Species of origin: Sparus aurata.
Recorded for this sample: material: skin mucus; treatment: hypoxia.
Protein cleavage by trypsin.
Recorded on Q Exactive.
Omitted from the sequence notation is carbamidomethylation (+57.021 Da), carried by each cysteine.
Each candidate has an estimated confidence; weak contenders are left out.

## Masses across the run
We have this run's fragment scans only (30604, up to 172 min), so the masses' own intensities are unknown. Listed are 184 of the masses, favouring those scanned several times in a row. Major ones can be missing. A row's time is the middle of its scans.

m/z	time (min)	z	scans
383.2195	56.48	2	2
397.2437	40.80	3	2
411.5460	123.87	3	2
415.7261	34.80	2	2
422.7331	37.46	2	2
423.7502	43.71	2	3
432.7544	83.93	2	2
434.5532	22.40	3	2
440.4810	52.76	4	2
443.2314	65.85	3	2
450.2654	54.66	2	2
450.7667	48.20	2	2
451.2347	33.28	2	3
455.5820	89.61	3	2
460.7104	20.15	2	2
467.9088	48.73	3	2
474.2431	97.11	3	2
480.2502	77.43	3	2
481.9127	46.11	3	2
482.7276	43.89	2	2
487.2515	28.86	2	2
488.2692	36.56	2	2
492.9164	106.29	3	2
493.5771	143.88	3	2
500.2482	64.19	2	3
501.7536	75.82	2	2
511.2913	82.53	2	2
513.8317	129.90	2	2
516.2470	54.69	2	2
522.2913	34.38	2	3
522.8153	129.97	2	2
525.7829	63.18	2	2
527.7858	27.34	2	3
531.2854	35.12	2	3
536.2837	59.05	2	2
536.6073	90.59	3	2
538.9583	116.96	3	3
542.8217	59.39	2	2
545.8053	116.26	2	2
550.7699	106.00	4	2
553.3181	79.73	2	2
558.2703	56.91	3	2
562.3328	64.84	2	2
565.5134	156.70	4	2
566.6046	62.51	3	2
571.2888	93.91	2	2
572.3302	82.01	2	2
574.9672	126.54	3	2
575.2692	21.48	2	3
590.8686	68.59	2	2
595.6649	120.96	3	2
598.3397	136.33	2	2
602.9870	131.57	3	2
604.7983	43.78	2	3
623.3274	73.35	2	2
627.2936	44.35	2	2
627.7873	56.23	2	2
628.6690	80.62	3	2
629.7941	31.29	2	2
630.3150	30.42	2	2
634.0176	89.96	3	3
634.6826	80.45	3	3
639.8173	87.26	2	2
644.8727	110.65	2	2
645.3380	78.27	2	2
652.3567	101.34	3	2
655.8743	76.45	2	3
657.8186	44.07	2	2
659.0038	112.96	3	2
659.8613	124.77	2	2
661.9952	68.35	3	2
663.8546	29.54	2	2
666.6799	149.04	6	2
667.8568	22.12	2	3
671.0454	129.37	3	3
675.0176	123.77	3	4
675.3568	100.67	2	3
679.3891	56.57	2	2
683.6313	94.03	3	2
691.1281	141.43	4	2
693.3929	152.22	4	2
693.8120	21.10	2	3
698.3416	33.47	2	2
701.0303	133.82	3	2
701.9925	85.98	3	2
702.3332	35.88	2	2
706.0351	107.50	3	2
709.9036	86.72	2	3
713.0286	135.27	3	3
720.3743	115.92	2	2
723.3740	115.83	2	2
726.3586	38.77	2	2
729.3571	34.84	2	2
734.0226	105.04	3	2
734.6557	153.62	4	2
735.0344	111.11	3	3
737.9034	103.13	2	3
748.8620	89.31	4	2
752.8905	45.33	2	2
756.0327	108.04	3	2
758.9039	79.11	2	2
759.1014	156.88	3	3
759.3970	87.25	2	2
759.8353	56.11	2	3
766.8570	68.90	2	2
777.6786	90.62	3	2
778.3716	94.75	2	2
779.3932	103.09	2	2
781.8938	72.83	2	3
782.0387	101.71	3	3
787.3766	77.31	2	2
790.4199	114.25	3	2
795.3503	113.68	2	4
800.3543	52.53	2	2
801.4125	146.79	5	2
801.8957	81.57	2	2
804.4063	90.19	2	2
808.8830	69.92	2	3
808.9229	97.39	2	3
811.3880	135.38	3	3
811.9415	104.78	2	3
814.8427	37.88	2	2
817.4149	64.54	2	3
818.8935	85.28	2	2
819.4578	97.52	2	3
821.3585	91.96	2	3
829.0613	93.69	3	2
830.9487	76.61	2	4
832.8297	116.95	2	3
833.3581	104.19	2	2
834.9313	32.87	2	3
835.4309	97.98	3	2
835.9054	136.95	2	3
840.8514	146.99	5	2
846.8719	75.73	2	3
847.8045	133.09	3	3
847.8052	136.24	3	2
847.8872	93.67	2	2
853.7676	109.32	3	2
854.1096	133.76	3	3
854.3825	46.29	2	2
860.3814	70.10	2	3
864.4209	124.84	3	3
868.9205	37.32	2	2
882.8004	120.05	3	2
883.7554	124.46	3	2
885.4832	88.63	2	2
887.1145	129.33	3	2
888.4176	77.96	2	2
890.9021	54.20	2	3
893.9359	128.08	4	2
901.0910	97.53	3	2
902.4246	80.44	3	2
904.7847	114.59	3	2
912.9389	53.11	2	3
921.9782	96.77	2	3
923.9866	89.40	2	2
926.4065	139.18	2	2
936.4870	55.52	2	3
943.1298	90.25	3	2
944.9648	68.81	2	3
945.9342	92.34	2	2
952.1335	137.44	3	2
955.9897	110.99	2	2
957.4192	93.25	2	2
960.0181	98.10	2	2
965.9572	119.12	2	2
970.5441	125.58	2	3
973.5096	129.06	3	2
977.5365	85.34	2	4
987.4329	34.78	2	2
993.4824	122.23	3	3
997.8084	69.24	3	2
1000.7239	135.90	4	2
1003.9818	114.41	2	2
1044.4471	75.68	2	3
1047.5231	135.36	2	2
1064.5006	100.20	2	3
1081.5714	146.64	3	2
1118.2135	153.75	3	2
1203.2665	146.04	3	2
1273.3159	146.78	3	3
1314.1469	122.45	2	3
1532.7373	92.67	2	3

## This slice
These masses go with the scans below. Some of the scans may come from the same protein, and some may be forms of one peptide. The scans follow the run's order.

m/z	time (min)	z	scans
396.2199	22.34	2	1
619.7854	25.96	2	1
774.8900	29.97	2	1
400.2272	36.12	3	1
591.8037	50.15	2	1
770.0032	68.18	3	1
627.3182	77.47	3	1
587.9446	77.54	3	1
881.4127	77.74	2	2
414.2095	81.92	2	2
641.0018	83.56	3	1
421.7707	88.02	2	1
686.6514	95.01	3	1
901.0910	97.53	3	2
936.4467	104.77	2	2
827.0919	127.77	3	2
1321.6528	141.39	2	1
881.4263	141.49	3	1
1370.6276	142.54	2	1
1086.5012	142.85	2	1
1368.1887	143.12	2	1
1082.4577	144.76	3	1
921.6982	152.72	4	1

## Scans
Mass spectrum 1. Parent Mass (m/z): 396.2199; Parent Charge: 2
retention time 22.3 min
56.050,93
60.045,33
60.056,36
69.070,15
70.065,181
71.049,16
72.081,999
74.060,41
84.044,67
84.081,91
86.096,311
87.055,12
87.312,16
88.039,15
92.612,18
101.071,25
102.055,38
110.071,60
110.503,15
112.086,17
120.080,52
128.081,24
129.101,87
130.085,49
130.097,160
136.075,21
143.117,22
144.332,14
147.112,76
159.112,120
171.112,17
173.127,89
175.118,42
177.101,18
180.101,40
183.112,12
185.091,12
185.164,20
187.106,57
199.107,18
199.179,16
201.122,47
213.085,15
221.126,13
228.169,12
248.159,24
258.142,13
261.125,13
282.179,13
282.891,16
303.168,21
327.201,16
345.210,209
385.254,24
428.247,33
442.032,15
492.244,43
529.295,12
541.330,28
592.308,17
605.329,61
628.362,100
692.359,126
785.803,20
Explained peaks: 147.112 (y1 +K), 248.159 (y2 +T), 345.210 (y3 +P), 492.244 (y4 +M[+15.9949]), 605.329 (y5 +I), 303.168 (y5(2+)), 692.359 (y6 +S), 187.106 (b2 +VS), 129.101 (y1-H2O), 130.085 (y1-NH3), 327.201 (y3-H2O), 428.247 (y4-CH4SO), 541.330 (y5-CH4SO), 628.362 (y6-CH4SO), 282.179 (b3-H2O), 159.112 (a2), 171.112 (int. PT-CO), 173.127 (int. SI-CO), 183.112 (int. SI-H2O), 199.107 (int. PT), 201.122 (int. SI), 261.125 (int. IM[+15.9949]), 60.045 (imm S), 70.065 (imm P), 72.081 (imm V), 74.060 (imm T), 84.081 (imm K-NH3), 86.096 (imm L/I)
Matches:
1. VSIM[+15.9949]PTK	confident
From: Interferon-induced protein 44-like (LOC115591089, A0A671V4W5)

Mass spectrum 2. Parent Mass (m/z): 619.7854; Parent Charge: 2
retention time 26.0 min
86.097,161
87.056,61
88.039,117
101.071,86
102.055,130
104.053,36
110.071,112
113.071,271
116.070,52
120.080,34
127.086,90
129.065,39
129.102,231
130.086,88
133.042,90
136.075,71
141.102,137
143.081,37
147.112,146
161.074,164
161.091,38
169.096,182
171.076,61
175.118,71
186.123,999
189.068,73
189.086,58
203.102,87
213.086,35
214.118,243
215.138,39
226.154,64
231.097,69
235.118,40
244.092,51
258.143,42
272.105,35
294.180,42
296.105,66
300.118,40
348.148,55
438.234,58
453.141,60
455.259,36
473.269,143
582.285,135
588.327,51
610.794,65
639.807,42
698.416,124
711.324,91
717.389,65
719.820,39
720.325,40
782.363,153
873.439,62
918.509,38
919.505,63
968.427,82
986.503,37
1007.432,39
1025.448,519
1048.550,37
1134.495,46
Explained peaks: 147.112 (y1 +K), 294.180 (y2 +F), 438.234 (y4 +GS), 582.285 (y6 +GS), 711.324 (y7 +E), 782.363 (y8 +A), 968.427 (y10 +GE), 1025.448 (y11 +G), 214.118 (b2 +NV), 129.102 (y1-H2O), 130.086 (y1-NH3), 1007.432 (y11-H2O), 87.056 (a1), 186.123 (a2), 244.092 (int. GGE), 102.055 (imm E), 120.080 (imm F)
Matches:
1. NVGGEAEGSGSFK	confident
From: Nuclear pore complex protein Nup50 (NUP50, A0A671WIP0)

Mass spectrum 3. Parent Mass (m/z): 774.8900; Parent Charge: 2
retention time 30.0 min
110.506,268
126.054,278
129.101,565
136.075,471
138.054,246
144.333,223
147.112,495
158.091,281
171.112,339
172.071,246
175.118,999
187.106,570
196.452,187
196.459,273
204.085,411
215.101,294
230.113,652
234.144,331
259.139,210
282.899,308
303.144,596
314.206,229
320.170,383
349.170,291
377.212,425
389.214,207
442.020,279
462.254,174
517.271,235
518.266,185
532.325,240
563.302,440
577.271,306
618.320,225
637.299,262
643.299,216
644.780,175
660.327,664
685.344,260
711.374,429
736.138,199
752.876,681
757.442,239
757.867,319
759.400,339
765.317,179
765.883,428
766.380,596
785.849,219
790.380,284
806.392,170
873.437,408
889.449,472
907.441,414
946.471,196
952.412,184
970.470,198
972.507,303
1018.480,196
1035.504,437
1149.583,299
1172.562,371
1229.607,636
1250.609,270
Explained peaks: 175.118 (y1 +R), 377.212 (y3 +TT), 660.327 (y6 +GPE), 759.400 (y7 +V), 873.437 (y8 +N), 972.507 (y9 +V), 1229.607 (y11 +QE), 320.170 (b2 +YR), 577.271 (b4 +QE), 790.380 (b6 +VN), 889.449 (b7 +V), 946.471 (b8 +G), 1172.562 (b10 +PE), 158.091 (y1-NH3), 259.139 (y2-NH3), 643.299 (y6-NH3), 303.144 (b2-NH3), 765.883 (parent-H2O(2+)), 766.380 (parent-NH3(2+)), 136.075 (imm Y)
Matches:
1. YRQEVNVGPETTR	confident
From: Complement C3-like (LOC115576905, A0A671YCL8)

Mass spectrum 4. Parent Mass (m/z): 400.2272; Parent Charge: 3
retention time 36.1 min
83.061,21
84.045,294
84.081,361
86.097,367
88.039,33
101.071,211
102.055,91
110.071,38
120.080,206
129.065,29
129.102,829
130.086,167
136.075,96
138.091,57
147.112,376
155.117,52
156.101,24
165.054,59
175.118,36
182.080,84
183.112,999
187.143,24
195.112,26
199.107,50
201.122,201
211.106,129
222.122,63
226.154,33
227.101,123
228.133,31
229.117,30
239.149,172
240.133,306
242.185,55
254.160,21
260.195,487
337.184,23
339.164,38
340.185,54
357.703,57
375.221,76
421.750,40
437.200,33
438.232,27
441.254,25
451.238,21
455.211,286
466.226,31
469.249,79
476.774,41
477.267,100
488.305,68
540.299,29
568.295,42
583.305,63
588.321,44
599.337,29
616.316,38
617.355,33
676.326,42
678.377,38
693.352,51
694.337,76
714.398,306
Explained peaks: 147.112 (y1 +K), 260.195 (y2 +I), 375.221 (y3 +D), 488.305 (y4 +L), 714.398 (y6 +PE), 357.703 (y6(2+)), 421.750 (y7(2+) +K), 229.117 (b2 +EV), 129.102 (y1-H2O), 130.086 (y1-NH3), 242.185 (y2-H2O), 599.337 (y5-H2O), 476.774 (y8-H2O(2+)), 477.267 (y8-NH3(2+)), 211.106 (b2-H2O), 339.164 (b3-H2O), 693.352 (b6-H2O), 694.337 (b6-NH3), 102.055 (a1), 201.122 (a2), 340.185 (int. PEL), 455.211 (int. PELD), 568.295 (int. PELDI), 84.045 (imm E-H2O), 84.081 (imm K-NH3), 86.097 (imm L/I), 88.039 (imm D), 101.071 (imm Q)
Matches:
1. EVQKPELDIK	confident
From: AHNAK nucleoprotein (AHNAK, A0A671VWS5)

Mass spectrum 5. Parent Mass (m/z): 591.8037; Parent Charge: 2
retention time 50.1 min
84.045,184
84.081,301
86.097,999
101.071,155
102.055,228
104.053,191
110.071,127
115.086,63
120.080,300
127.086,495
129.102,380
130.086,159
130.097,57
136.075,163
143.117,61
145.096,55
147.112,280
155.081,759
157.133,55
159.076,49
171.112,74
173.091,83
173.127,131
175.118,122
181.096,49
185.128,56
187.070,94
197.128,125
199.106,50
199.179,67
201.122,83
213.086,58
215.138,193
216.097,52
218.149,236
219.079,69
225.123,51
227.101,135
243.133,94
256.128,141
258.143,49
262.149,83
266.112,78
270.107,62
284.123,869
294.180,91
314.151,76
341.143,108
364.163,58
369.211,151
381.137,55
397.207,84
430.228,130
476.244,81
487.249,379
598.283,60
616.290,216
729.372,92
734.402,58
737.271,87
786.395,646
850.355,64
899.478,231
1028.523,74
Explained peaks: 147.112 (y1 +K), 218.149 (y2 +A), 430.228 (y4 +PD), 487.249 (y5 +G), 616.290 (y6 +E), 729.372 (y7 +I), 786.395 (y8 +G), 899.478 (y9 +I), 1028.523 (y10 +E), 155.081 (b2 +GP), 284.123 (b3 +E), 397.207 (b4 +I), 129.102 (y1-H2O), 130.086 (y1-NH3), 201.122 (y2-NH3), 598.283 (y6-H2O), 266.112 (b3-H2O), 127.086 (a2), 256.128 (a3), 369.211 (a4), 143.117 (int. IG-CO), 159.076 (int. EG-CO), 171.112 (int. IG), 187.070 (int. EG), 199.106 (int. PE-CO), 213.086 (int. PD), 215.138 (int. EI-CO), 225.123 (int. EI-H2O), 227.101 (int. PE), 243.133 (int. EI), 270.107 (int. GPD), 341.143 (int. GPDA), 84.045 (imm E-H2O), 84.081 (imm K-NH3), 86.097 (imm L/I), 102.055 (imm E)
Matches:
1. GPEIGIEGPDAK	confident
From: AHNAK nucleoprotein (AHNAK, A0A671VWS5)

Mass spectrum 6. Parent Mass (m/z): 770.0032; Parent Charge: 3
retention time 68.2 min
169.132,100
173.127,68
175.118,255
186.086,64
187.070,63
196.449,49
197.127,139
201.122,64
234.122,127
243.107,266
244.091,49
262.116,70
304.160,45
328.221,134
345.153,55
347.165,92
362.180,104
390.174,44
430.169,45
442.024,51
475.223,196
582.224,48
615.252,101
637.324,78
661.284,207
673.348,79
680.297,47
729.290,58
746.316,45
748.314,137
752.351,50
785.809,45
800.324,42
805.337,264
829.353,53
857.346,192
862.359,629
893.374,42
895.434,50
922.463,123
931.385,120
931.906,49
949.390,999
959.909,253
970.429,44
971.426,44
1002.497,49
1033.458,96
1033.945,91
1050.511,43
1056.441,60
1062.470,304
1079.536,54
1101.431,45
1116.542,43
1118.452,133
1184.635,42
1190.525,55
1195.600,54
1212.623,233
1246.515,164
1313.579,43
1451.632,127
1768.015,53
Explained peaks: 175.118 (y1 +R), 347.165 (y3 +GD), 475.223 (y4 +Q), 661.284 (y6 +GE), 748.314 (y7 +S), 805.337 (y8 +G), 862.359 (y9 +G), 949.390 (y10 +S), 1062.470 (y11 +I), 1190.525 (y12 +Q), 1451.632 (y15 +GGF), 959.909 (y20(2+)), 243.107 (b3 +GAN), 390.174 (b4 +F), 857.346 (b9), 1118.452 (b12 +GGF), 1246.515 (b13 +Q), 680.297 (b14(2+) +I), 931.385 (y10-H2O), 430.169 (b5-NH3), 1101.431 (b12-NH3), 615.252 (b13-NH3(2+)), 362.180 (a4), 829.353 (a9), 173.127 (int. IS-CO), 186.086 (int. AN), 187.070 (int. GE), 201.122 (int. IS), 234.122 (int. NF-CO), 262.116 (int. NF)
Matches:
1. GANFGGTDHGGFQISGGSGEQGDR	confident
From: AHNAK nucleoprotein (AHNAK, A0A671VWS5)

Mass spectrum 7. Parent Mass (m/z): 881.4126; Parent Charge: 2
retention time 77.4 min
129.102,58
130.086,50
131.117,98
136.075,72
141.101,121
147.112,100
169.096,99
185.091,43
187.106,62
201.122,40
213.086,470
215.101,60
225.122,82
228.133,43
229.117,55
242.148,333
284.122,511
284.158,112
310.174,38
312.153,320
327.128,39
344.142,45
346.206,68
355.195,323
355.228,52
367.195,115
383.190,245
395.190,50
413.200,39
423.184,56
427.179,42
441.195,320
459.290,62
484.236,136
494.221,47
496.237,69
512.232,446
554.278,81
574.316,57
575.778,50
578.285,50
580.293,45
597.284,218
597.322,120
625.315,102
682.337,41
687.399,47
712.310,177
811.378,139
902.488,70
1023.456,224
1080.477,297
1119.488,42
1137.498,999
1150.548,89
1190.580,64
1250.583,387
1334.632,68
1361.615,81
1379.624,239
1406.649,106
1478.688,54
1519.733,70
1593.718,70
Explained peaks: 147.112 (y1 +K), 310.174 (y2 +Y), 367.195 (y3 +G), 496.237 (y4 +E), 597.284 (y5 +T), 712.310 (y6 +D), 811.378 (y7 +V), 1023.456 (y9 +PD), 1080.477 (y10 +G), 1137.498 (y11 +G), 1250.583 (y12 +I), 1379.624 (y13 +E), 1478.688 (y14 +V), 1593.718 (y15 +D), 169.096 (b2 +AP), 284.122 (b3 +D), 383.190 (b4 +V), 512.232 (b5 +E), 625.315 (b6 +I), 682.337 (b7 +G), 129.102 (y1-H2O), 130.086 (y1-NH3), 1119.488 (y11-H2O), 1361.615 (y13-H2O), 494.221 (b5-H2O), 141.101 (a2), 355.195 (a4), 484.236 (a5), 597.322 (a6), 185.091 (int. PD-CO), 187.106 (int. DV-CO), 201.122 (int. VE-CO), 213.086 (int. PD), 215.101 (int. DV), 228.133 (int. IGG), 229.117 (int. VE), 312.153 (int. PDV), 327.128 (int. GGPD), 344.142 (int. DVE), 427.179 (int. PDVD), 441.195 (int. PDVE), 554.278 (int. PDVEI), 136.075 (imm Y)
Matches:
1. APDVEIGGPDVDTEGYK	confident
From: AHNAK nucleoprotein (AHNAK, A0A671VWS5)

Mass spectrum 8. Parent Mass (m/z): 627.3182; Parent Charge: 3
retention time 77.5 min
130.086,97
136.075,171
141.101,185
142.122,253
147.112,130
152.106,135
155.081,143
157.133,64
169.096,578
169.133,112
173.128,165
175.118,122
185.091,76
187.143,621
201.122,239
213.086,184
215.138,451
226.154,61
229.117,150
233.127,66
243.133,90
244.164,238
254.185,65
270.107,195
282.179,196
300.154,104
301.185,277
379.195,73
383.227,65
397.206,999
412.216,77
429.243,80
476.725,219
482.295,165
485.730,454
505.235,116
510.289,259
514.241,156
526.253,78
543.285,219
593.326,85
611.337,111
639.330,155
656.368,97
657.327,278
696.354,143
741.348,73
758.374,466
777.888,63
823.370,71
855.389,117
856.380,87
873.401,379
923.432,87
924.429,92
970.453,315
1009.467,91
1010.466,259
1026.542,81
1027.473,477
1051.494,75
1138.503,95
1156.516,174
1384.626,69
Explained peaks: 147.112 (y1 +K), 244.164 (y2 +P), 301.185 (y3 +G), 429.243 (y4 +Q), 543.285 (y5 +N), 657.327 (y6 +N), 758.374 (y7 +T), 873.401 (y8 +D), 970.453 (y9 +P), 485.730 (y9(2+)), 1027.473 (y10 +G), 514.241 (y10(2+)), 1156.516 (y11 +E), 1384.626 (y13 +DI), 215.138 (b2 +LT), 383.227 (b4 +PA), 611.337 (b6 +ID), 130.086 (y1-NH3), 226.154 (y2-H2O), 412.216 (y4-NH3), 741.348 (y7-NH3), 855.389 (y8-H2O), 856.380 (y8-NH3), 476.725 (y9-H2O(2+)), 1009.467 (y10-H2O), 505.235 (y10-H2O(2+)), 1138.503 (y11-H2O), 593.326 (b6-H2O), 187.143 (a2), 141.101 (int. PA-CO), 155.081 (int. GP), 169.096 (int. PA), 185.091 (int. PD-CO), 201.122 (int. ID-CO), 213.086 (int. PD), 229.117 (int. ID), 243.133 (int. IE), 270.107 (int. GPD), 282.179 (int. PAI), 300.154 (int. AID), 397.206 (int. PAID), 510.289 (int. PAIDI), 639.330 (int. PAIDIE)
Matches:
1. LTPAIDIEGPDTNNQGPK	confident
From: AHNAK nucleoprotein (AHNAK, A0A671VWS5)

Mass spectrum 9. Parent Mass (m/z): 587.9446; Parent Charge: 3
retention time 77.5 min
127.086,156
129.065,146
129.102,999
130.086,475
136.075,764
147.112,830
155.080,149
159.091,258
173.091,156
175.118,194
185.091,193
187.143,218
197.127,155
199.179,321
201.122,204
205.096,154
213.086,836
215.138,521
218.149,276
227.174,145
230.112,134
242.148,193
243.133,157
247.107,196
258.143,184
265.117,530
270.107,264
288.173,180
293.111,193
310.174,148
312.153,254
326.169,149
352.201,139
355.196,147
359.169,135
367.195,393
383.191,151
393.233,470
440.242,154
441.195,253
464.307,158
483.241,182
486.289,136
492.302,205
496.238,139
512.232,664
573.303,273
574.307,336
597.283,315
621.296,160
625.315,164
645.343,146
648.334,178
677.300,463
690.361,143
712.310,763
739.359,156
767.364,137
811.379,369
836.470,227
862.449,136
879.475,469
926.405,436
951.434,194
The same neutral mass as scan 7, at another charge and at about the same time. The peaks in common include that scan's b6, y1, y2, y3, y4, y5, y6 and y7.
Explained peaks: 147.112 (y1 +K), 310.174 (y2 +Y), 367.195 (y3 +G), 496.238 (y4 +E), 597.283 (y5 +T), 712.310 (y6 +D), 811.379 (y7 +V), 926.405 (y8 +D), 383.191 (b4), 512.232 (b5 +E), 625.315 (b6 +I), 739.359 (b8 +GG), 951.434 (b10 +PD), 129.102 (y1-H2O), 130.086 (y1-NH3), 355.196 (a4), 270.107 (int. GPD), 312.153 (int. PDV), 441.195 (int. PDVE), 136.075 (imm Y)
Matches:
1. APDVEIGGPDVDTEGYK	confident
From: AHNAK nucleoprotein (AHNAK, A0A671VWS5)

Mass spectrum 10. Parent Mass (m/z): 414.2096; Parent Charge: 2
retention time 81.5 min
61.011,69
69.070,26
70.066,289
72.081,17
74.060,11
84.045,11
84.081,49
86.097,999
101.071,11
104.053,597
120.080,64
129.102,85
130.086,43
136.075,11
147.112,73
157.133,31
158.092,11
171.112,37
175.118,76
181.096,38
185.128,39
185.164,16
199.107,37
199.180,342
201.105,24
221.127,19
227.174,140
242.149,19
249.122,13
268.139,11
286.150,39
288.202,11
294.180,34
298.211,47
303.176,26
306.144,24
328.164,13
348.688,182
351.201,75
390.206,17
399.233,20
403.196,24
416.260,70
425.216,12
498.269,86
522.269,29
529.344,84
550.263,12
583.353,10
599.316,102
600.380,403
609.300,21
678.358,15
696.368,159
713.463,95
Explained peaks: 147.112 (y1 +K), 294.180 (y2 +F), 351.201 (y3 +G), 498.269 (y4 +F), 599.316 (y5 +T), 696.368 (y6 +P), 348.688 (y6(2+)), 129.102 (y1-H2O), 130.086 (y1-NH3), 678.358 (y6-H2O), 201.105 (a2), 306.144 (int. TFG), 403.196 (int. PTFG), 550.263 (int. PTFGF), 70.066 (imm P), 74.060 (imm T), 84.081 (imm K-NH3), 104.053 (imm M), 120.080 (imm F)
Matches:
1. MPTFGFK	confident
From: AHNAK nucleoprotein (AHNAK, A0A671VWS5)

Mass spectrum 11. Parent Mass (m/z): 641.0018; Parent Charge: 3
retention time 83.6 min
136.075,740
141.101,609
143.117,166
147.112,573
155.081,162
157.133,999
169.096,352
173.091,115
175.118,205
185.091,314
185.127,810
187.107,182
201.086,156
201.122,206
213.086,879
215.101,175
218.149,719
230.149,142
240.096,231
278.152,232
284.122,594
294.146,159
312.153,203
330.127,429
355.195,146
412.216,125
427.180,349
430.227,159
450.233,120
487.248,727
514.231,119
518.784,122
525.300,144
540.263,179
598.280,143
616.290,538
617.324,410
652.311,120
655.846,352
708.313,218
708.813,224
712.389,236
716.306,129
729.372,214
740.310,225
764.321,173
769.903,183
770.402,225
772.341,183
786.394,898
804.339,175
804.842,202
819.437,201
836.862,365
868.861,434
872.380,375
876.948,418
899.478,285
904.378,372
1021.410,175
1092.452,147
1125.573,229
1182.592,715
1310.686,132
Against scan 5, this peptide measures about 738.39 Da heavier. The peaks in common include scan 5's y1, y2, y4, y5, y6, y7, y8 and y9.
Explained peaks: 147.112 (y1 +K), 218.149 (y2 +A), 430.227 (y4 +PD), 487.248 (y5 +G), 616.290 (y6 +E), 729.372 (y7 +I), 786.394 (y8 +G), 899.478 (y9 +I), 1125.573 (y11 +PE), 1182.592 (y12 +G), 1310.686 (y13 +K), 655.846 (y13(2+)), 712.389 (y14(2+) +I), 769.903 (y15(2+) +D), 819.437 (y16(2+) +V), 876.948 (y17(2+) +D), 169.096 (b2 +AP), 284.122 (b3 +D), 201.122 (y2-NH3), 412.216 (y4-H2O), 598.280 (y6-H2O), 141.101 (a2), 155.081 (int. GP), 185.091 (int. PD-CO), 187.107 (int. DV-CO), 213.086 (int. PD), 215.101 (int. DV), 312.153 (int. PDV), 330.127 (int. DVD), 427.180 (int. PDVD), 540.263 (int. PDVDI), 770.402 (y15(2+)+i)
Matches:
1. APDVDIKGPEIGIEGPDAK	confident
From: AHNAK nucleoprotein (AHNAK, A0A671VWS5)

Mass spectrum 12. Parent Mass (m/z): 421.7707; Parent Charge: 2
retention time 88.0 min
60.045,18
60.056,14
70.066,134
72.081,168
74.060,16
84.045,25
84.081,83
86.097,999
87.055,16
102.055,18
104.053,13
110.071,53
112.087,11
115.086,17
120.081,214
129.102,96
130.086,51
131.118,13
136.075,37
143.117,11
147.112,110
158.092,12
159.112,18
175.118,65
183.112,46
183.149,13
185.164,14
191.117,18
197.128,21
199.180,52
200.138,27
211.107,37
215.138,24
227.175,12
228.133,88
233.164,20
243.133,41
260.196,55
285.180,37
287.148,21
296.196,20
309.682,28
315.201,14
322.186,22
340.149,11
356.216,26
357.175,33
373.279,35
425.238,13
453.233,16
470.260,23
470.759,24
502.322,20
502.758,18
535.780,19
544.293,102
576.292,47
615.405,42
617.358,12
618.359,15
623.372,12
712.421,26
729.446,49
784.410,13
Explained peaks: 147.112 (y1 +K), 260.196 (y2 +L), 373.279 (y3 +I), 502.322 (y4 +E), 615.405 (y5 +L), 729.446 (y6 +N), 228.133 (b2 +LN), 470.260 (b4 +LE), 129.102 (y1-H2O), 130.086 (y1-NH3), 712.421 (y6-NH3), 211.107 (b2-NH3), 453.233 (b4-NH3), 200.138 (a2), 199.180 (int. IL-CO), 215.138 (int. LE-CO), 227.175 (int. IL), 243.133 (int. LE), 356.216 (int. LEI), 357.175 (int. NLE), 84.045 (imm E-H2O), 84.081 (imm K-NH3), 86.097 (imm L/I), 87.055 (imm N), 102.055 (imm E)
Matches:
1. LNLEILK	confident
From: Complement C3-like (LOC115576905, A0A671YCL8)

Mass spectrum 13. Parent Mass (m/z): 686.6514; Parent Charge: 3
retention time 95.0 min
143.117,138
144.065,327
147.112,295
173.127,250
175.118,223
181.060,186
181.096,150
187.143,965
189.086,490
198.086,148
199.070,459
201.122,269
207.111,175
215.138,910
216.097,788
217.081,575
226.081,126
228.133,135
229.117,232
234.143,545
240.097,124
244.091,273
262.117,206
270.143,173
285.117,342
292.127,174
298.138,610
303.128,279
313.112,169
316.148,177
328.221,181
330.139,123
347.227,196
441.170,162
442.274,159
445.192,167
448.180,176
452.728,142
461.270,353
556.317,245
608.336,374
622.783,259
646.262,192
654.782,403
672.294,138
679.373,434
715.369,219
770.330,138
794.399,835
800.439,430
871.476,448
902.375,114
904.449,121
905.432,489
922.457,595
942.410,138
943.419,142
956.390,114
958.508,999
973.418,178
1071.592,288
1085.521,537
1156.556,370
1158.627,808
Explained peaks: 147.112 (y1 +K), 234.143 (y2 +S), 347.227 (y3 +I), 461.270 (y4 +N), 608.336 (y5 +F), 679.373 (y6 +A), 794.399 (y7 +D), 922.457 (y8 +Q), 1085.521 (y9 +Y), 1156.556 (y10 +A), 217.081 (b2 +DT), 316.148 (b3 +V), 445.192 (b4 +E), 646.262 (b6 +NS), 902.375 (b8 +QQ), 973.418 (b9 +A), 904.449 (y8-H2O), 905.432 (y8-NH3), 452.728 (y8-H2O(2+)), 199.070 (b2-H2O), 298.138 (b3-H2O), 956.390 (b9-NH3), 189.086 (a2), 173.127 (int. TV-CO), 198.086 (int. SQ-H2O), 201.122 (int. TV), 216.097 (int. SQ), 226.081 (int. EN-H2O), 228.133 (int. NI), 229.117 (int. VE), 244.091 (int. EN), 262.117 (int. FN), 292.127 (int. YQ), 330.139 (int. NSQ), 448.180 (int. DAFN)
Matches:
1. DTVENSQQAYQDAFNISK	confident
From: Tyrosine 3-monooxygenase/tryptophan 5-monooxygenase activation protein beta (YWHAB, A0A671UQC4)

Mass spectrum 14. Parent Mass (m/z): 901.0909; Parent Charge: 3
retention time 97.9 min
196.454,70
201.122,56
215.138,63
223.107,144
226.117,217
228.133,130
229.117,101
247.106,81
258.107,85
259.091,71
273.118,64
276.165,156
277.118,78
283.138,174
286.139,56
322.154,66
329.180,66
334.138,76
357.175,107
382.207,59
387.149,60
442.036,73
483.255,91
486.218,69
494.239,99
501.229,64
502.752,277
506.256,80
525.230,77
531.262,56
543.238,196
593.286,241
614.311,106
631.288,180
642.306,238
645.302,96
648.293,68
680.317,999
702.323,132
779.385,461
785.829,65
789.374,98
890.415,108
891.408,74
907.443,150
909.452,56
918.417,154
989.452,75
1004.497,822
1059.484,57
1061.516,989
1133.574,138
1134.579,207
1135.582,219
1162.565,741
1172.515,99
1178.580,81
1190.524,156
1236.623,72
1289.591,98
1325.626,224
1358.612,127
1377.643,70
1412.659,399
Explained peaks: 276.165 (y2 +TR), 506.256 (y4 +TE), 593.286 (y5 +S), 680.317 (y6 +S), 779.385 (y7 +V), 907.443 (y8 +Q), 1004.497 (y9 +P), 502.752 (y9(2+)), 1061.516 (y10 +G), 531.262 (y10(2+)), 1162.565 (y11 +T), 1325.626 (y12 +Y), 1412.659 (y13 +S), 228.133 (b3 +VGA), 357.175 (b4 +E), 486.218 (b5 +E), 543.238 (b6 +G), 642.306 (b7 +V), 789.374 (b8 +F), 918.417 (b9 +E), 989.452 (b10 +A), 1190.524 (b12 +SN), 1289.591 (b13 +V), 890.415 (y8-NH3), 494.239 (y9-NH3(2+)), 525.230 (b6-H2O), 1172.515 (b12-H2O), 1358.612 (b14-H2O), 329.180 (a4), 614.311 (a7), 226.117 (int. PQ), 258.107 (int. GAE), 259.091 (int. EE), 273.118 (int. ASN), 277.118 (int. FE), 283.138 (int. GPQ), 286.139 (int. EGV), 382.207 (int. GPQV), 387.149 (int. GAEE)
Matches:
1. VGAEEGVFEASNVSYTGPQVSSTETR	confident
From: AHNAK nucleoprotein (AHNAK, A0A671VWS5)

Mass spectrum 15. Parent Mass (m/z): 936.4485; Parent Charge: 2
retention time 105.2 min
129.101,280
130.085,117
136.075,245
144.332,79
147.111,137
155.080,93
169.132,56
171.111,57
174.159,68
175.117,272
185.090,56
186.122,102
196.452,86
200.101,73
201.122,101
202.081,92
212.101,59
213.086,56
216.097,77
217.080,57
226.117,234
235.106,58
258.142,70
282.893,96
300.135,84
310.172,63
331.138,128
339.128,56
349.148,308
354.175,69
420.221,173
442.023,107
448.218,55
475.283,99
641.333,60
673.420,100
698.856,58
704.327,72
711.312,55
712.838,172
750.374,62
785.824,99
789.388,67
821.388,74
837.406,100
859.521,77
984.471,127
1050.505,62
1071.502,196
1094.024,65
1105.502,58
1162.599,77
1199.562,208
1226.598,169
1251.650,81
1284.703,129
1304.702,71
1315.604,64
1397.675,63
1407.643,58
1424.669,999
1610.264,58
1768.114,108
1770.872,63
Explained peaks: 175.117 (y1 +R), 750.374 (y6), 837.406 (y7 +S), 984.471 (y8 +F), 1071.502 (y9 +S), 1199.562 (y10 +Q), 1424.669 (y12 +PQ), 712.838 (y12(2+)), 235.106 (b2 +FS), 349.148 (b3 +N), 448.218 (b4 +V), 1407.643 (y12-NH3), 704.327 (y12-NH3(2+)), 331.138 (b3-H2O), 420.221 (a4), 354.175 (int. PQQ)
Matches:
1. FSNVPQQSFSAEFEVR	confident
From: Complement C3-like (LOC115576905, A0A671YCL8)

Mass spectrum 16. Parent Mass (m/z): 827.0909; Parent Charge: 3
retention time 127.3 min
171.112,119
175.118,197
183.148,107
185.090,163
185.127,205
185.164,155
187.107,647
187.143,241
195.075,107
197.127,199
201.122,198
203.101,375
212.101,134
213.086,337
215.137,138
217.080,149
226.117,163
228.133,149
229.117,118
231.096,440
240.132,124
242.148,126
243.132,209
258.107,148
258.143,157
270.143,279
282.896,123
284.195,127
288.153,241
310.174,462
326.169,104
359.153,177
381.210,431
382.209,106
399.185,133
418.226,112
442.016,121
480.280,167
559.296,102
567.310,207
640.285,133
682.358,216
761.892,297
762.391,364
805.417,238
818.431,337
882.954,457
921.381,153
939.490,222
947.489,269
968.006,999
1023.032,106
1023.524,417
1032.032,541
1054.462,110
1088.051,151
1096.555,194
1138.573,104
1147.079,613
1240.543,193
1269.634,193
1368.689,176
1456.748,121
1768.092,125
Explained peaks: 310.174 (y2 +YK), 381.210 (y3 +A), 480.280 (y4 +V), 567.310 (y5 +S), 761.892 (y13(2+)), 818.431 (y14(2+) +L), 882.954 (y15(2+) +E), 939.490 (y16(2+) +L), 968.006 (y17(2+) +G), 1032.032 (y18(2+) +Q), 1096.555 (y19(2+) +E), 1147.079 (y20(2+) +T), 187.107 (b2 +SV), 288.153 (b3 +T), 1023.032 (y18-H2O(2+)), 1023.524 (y18-NH3(2+)), 1088.051 (y19-NH3(2+)), 1138.573 (y20-NH3(2+)), 270.143 (b3-H2O), 399.185 (b4-H2O), 171.112 (int. GL), 201.122 (int. VT), 203.101 (int. TE-CO), 213.086 (int. TE-H2O), 215.137 (int. LE-CO), 228.133 (int. NL), 231.096 (int. TE), 240.132 (int. SVA-H2O), 243.132 (int. LE), 258.107 (int. EQ), 258.143 (int. SVA), 359.153 (int. TEQ), 762.391 (y13(2+)+i)
Matches:
1. SVTEQGLELSNEERNLLSVAYK	confident
From: Tyrosine 3-monooxygenase/tryptophan 5-monooxygenase activation protein beta (YWHAB, A0A671UQC4)

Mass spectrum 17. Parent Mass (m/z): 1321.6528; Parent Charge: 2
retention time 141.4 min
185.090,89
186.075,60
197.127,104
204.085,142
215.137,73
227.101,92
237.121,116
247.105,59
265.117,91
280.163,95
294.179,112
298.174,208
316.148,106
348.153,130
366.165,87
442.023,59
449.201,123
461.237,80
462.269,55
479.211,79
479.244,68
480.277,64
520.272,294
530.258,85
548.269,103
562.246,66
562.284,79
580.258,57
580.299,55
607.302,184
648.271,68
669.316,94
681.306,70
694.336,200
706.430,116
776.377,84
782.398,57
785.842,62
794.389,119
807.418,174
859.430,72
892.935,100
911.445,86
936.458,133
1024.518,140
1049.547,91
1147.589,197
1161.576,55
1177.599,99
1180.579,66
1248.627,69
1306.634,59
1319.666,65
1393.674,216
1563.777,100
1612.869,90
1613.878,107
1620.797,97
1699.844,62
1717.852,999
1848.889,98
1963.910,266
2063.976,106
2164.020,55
Explained peaks: 294.179 (y2 +FK), 520.272 (y4 +PE), 607.302 (y5 +S), 694.336 (y6 +S), 807.418 (y7 +L), 936.458 (y8 +E), 1049.547 (y9 +L), 1177.599 (y10 +Q), 1306.634 (y11 +E), 1393.674 (y12 +S), 1563.777 (y14 +GI), 782.398 (y14(2+)), 1620.797 (y15 +G), 1717.852 (y16 +P), 859.430 (y16(2+)), 1848.889 (y17 +M), 1963.910 (y18 +D), 2164.020 (y20 +TV), 215.137 (b2 +IT), 479.244 (b4 +TY), 580.299 (b5 +T), 794.389 (b7 +VD), 1699.844 (y16-H2O), 197.127 (b2-H2O), 298.174 (b3-H2O), 461.237 (b4-H2O), 562.284 (b5-H2O), 776.377 (b7-H2O), 185.090 (int. SP), 227.101 (int. PE), 237.121 (int. TY-CO), 247.105 (int. TY-H2O), 265.117 (int. TY), 316.148 (int. TVD), 348.153 (int. TTY-H2O), 366.165 (int. TTY), 479.211 (int. YTVD)
Matches:
1. ITTYTVDMPGGISEQLELSSPEFK	confident
From: AHNAK nucleoprotein (AHNAK, A0A671VWS5)

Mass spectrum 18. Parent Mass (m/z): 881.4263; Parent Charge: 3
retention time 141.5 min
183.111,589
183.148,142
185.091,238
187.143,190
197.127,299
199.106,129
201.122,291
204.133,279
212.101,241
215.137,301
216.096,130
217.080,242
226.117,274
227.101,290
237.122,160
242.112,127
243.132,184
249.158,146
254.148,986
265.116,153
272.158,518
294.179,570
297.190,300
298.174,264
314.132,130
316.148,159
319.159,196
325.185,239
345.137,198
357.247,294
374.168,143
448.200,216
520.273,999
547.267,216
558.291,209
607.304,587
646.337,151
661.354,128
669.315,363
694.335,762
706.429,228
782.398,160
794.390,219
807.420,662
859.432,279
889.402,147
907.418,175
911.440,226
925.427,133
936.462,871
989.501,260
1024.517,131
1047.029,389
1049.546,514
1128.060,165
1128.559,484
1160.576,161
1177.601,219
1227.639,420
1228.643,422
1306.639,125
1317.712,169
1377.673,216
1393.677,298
The same neutral mass as scan 17, in a different charge state and at about the same time. The peaks in common include scan 17's y7, y8, y9, y10, y11, y12, y14(2+) and y16(2+).
Explained peaks: 294.179 (y2 +FK), 520.273 (y4 +PE), 607.304 (y5 +S), 694.335 (y6 +S), 807.420 (y7 +L), 936.462 (y8 +E), 1049.546 (y9 +L), 1177.601 (y10 +Q), 1306.639 (y11 +E), 1393.677 (y12 +S), 782.398 (y14(2+) +GI), 859.432 (y16(2+) +PG), 215.137 (b2 +IT), 794.390 (b7), 925.427 (b8 +M), 1160.576 (y10-NH3), 197.127 (b2-H2O), 298.174 (b3-H2O), 661.354 (b6-H2O), 907.418 (b8-H2O), 187.143 (a2), 183.111 (int. TV-H2O), 185.091 (int. SP), 199.106 (int. PE-CO), 201.122 (int. TV), 212.101 (int. PGG), 217.080 (int. SE), 227.101 (int. PE), 237.122 (int. TY-CO), 243.132 (int. LE), 265.116 (int. TY), 314.132 (int. SPE), 316.148 (int. TVD), 325.185 (int. PGGI), 345.137 (int. SEQ), 374.168 (int. PEF)
Matches:
1. ITTYTVDMPGGISEQLELSSPEFK	fairly confident
From: AHNAK nucleoprotein (AHNAK, A0A671VWS5)

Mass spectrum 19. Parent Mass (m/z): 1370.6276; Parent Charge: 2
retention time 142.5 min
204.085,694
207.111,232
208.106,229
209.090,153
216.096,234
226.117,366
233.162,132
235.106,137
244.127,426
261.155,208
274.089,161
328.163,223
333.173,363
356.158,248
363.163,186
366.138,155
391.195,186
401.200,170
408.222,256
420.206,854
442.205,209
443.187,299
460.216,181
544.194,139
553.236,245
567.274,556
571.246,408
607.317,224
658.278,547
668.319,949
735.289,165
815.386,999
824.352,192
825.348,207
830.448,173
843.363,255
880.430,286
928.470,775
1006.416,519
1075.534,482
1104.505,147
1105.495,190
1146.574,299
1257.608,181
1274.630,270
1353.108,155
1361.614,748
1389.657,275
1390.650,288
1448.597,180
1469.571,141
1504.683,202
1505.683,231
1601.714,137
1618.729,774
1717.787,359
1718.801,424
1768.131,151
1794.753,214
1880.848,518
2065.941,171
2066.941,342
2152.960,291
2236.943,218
Explained peaks: 333.173 (y3 +GEK), 420.206 (y4 +S), 567.274 (y5 +F), 668.319 (y6 +T), 815.386 (y7 +F), 928.470 (y8 +L), 1075.534 (y9 +F), 1146.574 (y10 +A), 1274.630 (y11 +Q), 1389.657 (y12 +D), 1504.683 (y13 +D), 1618.729 (y14 +N), 1717.787 (y15 +V), 1880.848 (y16 +Y), 2065.941 (y18 +GQ), 2152.960 (y19 +S), 226.117 (b2 +QP), 460.216 (b4 +FS), 1257.608 (y11-NH3), 208.106 (b2-H2O), 209.090 (b2-NH3), 356.158 (b3-NH3), 442.205 (b4-H2O), 443.187 (b4-NH3), 571.246 (b5-NH3), 658.278 (b6-NH3), 843.363 (b8-NH3), 1006.416 (b9-NH3), 1104.505 (b10-H2O), 1105.495 (b10-NH3), 1448.597 (b13-H2O), 1794.753 (b16-H2O), 1361.614 (parent-H2O(2+)), 207.111 (int. FS-CO), 216.096 (int. SQ), 235.106 (int. FS), 363.163 (int. FSQ), 391.195 (int. QYV), 408.222 (int. FLF), 1390.650 (y12+i), 1505.683 (y13+i), 1718.801 (y15+i), 2066.941 (y18+i)
Matches:
1. QPFSQSGQYVNDDQAFLFTFSGEK	confident
From: Interferon-induced protein 44-like (LOC115591089, A0A671V4W5)

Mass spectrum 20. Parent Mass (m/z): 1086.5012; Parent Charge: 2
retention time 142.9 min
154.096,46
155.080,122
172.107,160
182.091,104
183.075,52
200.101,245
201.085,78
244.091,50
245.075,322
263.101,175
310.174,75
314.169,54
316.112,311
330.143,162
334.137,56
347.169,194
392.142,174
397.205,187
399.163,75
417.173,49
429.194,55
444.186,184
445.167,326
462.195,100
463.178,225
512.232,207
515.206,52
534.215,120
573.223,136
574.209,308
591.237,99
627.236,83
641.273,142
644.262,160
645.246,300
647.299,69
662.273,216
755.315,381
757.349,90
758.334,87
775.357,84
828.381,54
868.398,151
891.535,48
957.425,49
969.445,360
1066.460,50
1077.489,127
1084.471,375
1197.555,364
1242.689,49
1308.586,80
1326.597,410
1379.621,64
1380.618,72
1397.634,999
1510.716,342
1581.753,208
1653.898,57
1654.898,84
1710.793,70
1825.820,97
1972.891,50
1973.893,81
Explained peaks: 310.174 (y2 +YK), 397.205 (y3 +S), 512.232 (y4 +D), 641.273 (y5 +E), 755.315 (y6 +N), 868.398 (y7 +L), 969.445 (y8 +T), 1084.471 (y9 +D), 1197.555 (y10 +L), 1326.597 (y11 +E), 1397.634 (y12 +A), 1510.716 (y13 +I), 1581.753 (y14 +A), 1710.793 (y15 +E), 1825.820 (y16 +D), 1972.891 (y17 +F), 200.101 (b2 +QA), 347.169 (b3 +F), 462.195 (b4 +D), 591.237 (b5 +E), 662.273 (b6 +A), 775.357 (b7 +I), 1066.460 (y9-H2O), 1308.586 (y11-H2O), 1379.621 (y12-H2O), 1380.618 (y12-NH3), 182.091 (b2-H2O), 183.075 (b2-NH3), 330.143 (b3-NH3), 444.186 (b4-H2O), 445.167 (b4-NH3), 573.223 (b5-H2O), 574.209 (b5-NH3), 644.262 (b6-H2O), 645.246 (b6-NH3), 757.349 (b7-H2O), 758.334 (b7-NH3), 828.381 (b8-H2O), 957.425 (b9-H2O), 172.107 (a2), 1077.489 (parent-H2O(2+)), 201.085 (int. EA), 244.091 (int. NE), 245.075 (int. DE), 263.101 (int. FD), 314.169 (int. EAI), 316.112 (int. DEA), 334.137 (int. AFD), 392.142 (int. FDE), 429.194 (int. DEAI), 463.178 (int. AFDE), 1973.893 (y17+i)
Matches:
1. QAFDEAIAELDTLNEDSYK	confident
From: Tyrosine 3-monooxygenase/tryptophan 5-monooxygenase activation protein beta (YWHAB, A0A671UQC4)

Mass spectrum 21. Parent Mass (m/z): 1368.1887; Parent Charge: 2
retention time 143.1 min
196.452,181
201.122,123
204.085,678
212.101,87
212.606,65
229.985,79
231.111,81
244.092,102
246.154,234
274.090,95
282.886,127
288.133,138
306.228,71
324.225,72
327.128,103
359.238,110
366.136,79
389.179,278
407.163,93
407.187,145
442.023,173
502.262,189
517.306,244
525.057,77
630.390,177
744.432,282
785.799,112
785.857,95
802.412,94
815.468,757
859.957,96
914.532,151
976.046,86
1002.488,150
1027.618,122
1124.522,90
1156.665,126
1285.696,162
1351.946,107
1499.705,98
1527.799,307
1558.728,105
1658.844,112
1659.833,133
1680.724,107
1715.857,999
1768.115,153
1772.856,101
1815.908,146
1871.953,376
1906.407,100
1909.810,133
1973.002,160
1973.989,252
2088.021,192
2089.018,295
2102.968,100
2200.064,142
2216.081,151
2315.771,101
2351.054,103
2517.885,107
Explained peaks: 246.154 (y2 +AR), 359.238 (y3 +I), 517.306 (y5 +GT), 630.390 (y6 +L), 744.432 (y7 +N), 815.468 (y8 +A), 914.532 (y9 +V), 1027.618 (y10 +L), 1156.665 (y11 +E), 1285.696 (y12 +E), 1527.799 (y14 +NQ), 1658.844 (y15 +M), 1715.857 (y16 +G), 1871.953 (y18 +GV), 1973.002 (y19 +T), 2088.021 (y20 +D), 2216.081 (y21 +Q), 407.187 (b4), 288.133 (b3-H2O), 389.179 (b4-H2O), 502.262 (b5-H2O), 1002.488 (b10-H2O), 244.092 (int. QD), 2089.018 (y20+i)
Matches:
1. GTFTIQDTGVGMNQEELVANLGTIAR	confident
From: Heat shock protein 75 kDa, mitochondrial (TRAP1, A0A671Y389)

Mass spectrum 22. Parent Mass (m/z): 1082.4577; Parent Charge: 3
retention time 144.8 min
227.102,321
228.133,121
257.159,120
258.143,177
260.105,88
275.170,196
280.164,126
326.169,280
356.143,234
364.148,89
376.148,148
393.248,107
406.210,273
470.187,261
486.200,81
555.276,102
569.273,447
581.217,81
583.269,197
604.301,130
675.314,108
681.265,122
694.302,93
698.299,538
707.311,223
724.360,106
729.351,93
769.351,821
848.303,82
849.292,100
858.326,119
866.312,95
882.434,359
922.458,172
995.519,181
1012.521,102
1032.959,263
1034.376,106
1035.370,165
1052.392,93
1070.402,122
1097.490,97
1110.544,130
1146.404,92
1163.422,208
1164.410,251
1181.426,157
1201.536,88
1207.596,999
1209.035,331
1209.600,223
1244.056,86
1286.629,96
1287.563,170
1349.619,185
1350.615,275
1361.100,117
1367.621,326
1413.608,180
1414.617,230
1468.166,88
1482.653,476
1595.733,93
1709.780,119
Explained peaks: 275.170 (y2 +QK), 406.210 (y3 +M), 569.273 (y4 +Y), 769.351 (y6 +AE), 882.434 (y7 +I), 995.519 (y8 +L), 1110.544 (y9 +D), 1207.596 (y10 +P), 604.301 (y10(2+)), 1367.621 (y11 +C), 1482.653 (y12 +D), 1595.733 (y13 +L), 1709.780 (y14 +N), 1032.959 (y17(2+) +PEE), 1097.490 (y18(2+) +E), 866.312 (b8), 1052.392 (b9 +W), 1181.426 (b10 +E), 257.159 (y2-H2O), 258.143 (y2-NH3), 1349.619 (y11-H2O), 675.314 (y11-H2O(2+)), 848.303 (b8-H2O), 849.292 (b8-NH3), 1034.376 (b9-H2O), 1035.370 (b9-NH3), 1163.422 (b10-H2O), 1164.410 (b10-NH3), 227.102 (int. EP), 228.133 (int. NL), 260.105 (int. MQ), 326.169 (int. PDL), 356.143 (int. EPE), 364.148 (int. AEY), 470.187 (int. PEEN), 486.200 (int. LDCP), 583.269 (int. PEENL), 698.299 (int. PEENLD), 1350.615 (y11-H2O+i)
Matches:
1. GFSDEDNTWEPEENLDCPDLIAEYMQK	confident
From: Chromobox 1 (cbx1a, A0A671TY86)

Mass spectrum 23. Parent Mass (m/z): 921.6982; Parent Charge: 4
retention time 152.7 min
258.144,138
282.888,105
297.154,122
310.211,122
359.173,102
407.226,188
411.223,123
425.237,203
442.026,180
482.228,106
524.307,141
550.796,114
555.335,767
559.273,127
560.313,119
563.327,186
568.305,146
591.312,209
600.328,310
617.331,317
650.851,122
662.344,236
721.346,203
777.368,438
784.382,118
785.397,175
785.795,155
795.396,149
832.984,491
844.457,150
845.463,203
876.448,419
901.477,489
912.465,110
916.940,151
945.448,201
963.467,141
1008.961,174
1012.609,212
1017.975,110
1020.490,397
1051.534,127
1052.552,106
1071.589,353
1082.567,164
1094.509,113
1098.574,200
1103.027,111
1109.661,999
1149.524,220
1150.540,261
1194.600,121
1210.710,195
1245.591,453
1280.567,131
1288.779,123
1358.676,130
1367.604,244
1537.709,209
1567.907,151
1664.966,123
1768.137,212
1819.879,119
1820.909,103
Explained peaks: 662.344 (y6), 777.368 (y7 +D), 963.467 (y9 +SV), 1020.490 (y10 +G), 1149.524 (y11 +E), 1280.567 (y12 +M), 1367.604 (y13 +S), 1537.709 (y15 +GL), 550.796 (b11(2+)), 600.328 (b12(2+) +V), 650.851 (b13(2+) +T), 795.396 (b16(2+) +SSD), 916.940 (b18(2+) +EN), 945.448 (b19(2+) +G), 1082.567 (b11-H2O), 1008.961 (b21-NH3(2+)), 258.144 (int. GSI)
Matches:
1. HITIGGLHAAEVTSSDENGGSIGLSMEGSVDTSLGER	fairly confident
From: AHNAK nucleoprotein (AHNAK, A0A671VWS5)

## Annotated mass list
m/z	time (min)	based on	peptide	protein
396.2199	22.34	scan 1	VSIM[+15.9949]PTK	Interferon-induced protein 44-like (A0A671V4W5)
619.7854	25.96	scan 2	NVGGEAEGSGSFK	NUP50
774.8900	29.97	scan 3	YRQEVNVGPETTR	Complement C3-like (A0A671YCL8)
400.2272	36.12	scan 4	EVQKPELDIK	AHNAK
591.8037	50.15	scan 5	GPEIGIEGPDAK	AHNAK
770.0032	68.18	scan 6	GANFGGTDHGGFQISGGSGEQGDR	AHNAK
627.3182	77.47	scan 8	LTPAIDIEGPDTNNQGPK	AHNAK
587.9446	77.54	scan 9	APDVEIGGPDVDTEGYK	AHNAK
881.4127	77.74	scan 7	APDVEIGGPDVDTEGYK	AHNAK
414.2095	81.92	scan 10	MPTFGFK	AHNAK
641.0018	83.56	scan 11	APDVDIKGPEIGIEGPDAK	AHNAK
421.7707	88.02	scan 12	LNLEILK	Complement C3-like (A0A671YCL8)
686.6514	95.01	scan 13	DTVENSQQAYQDAFNISK	YWHAB
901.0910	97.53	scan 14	VGAEEGVFEASNVSYTGPQVSSTETR	AHNAK
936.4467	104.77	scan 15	FSNVPQQSFSAEFEVR	Complement C3-like (A0A671YCL8)
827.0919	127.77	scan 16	SVTEQGLELSNEERNLLSVAYK	YWHAB
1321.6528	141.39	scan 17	ITTYTVDMPGGISEQLELSSPEFK	AHNAK
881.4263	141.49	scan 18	ITTYTVDMPGGISEQLELSSPEFK	AHNAK
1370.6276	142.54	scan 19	QPFSQSGQYVNDDQAFLFTFSGEK	Interferon-induced protein 44-like (A0A671V4W5)
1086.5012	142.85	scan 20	QAFDEAIAELDTLNEDSYK	YWHAB
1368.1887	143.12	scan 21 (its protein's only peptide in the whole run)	GTFTIQDTGVGMNQEELVANLGTIAR	TRAP1 (rests on one peptide)
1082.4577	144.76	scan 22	GFSDEDNTWEPEENLDCPDLIAEYMQK	cbx1a
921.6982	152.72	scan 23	HITIGGLHAAEVTSSDENGGSIGLSMEGSVDTSLGER	AHNAK

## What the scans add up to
- Scans 1 and 19: 2 peptides of Interferon-induced protein 44-like (LOC115591089, A0A671V4W5). These scans cover residues 173-196 and 433-439 of its 552 residues.
- Scans 3, 12 and 15: 3 peptides of Complement C3-like (LOC115576905, A0A671YCL8). These scans cover residues 217-232, 877-889 and 1196-1202 of its 1658 residues.
- Scans 4, 5, 6, 7, 8, 9, 10, 11, 14, 17, 18 and 23: 10 peptides of AHNAK nucleoprotein (AHNAK, A0A671VWS5). These scans cover residues 112-135, 159-184, 211-234, 255-291, 437-446, 680-697, 737-753, 763-769 and 791-809 of its 6582 residues.
- Scans 13, 16 and 20: 3 peptides of Tyrosine 3-monooxygenase/tryptophan 5-monooxygenase activation protein beta (YWHAB, A0A671UQC4). These scans cover residues 28-49, 140-157 and 194-212 of its 244 residues.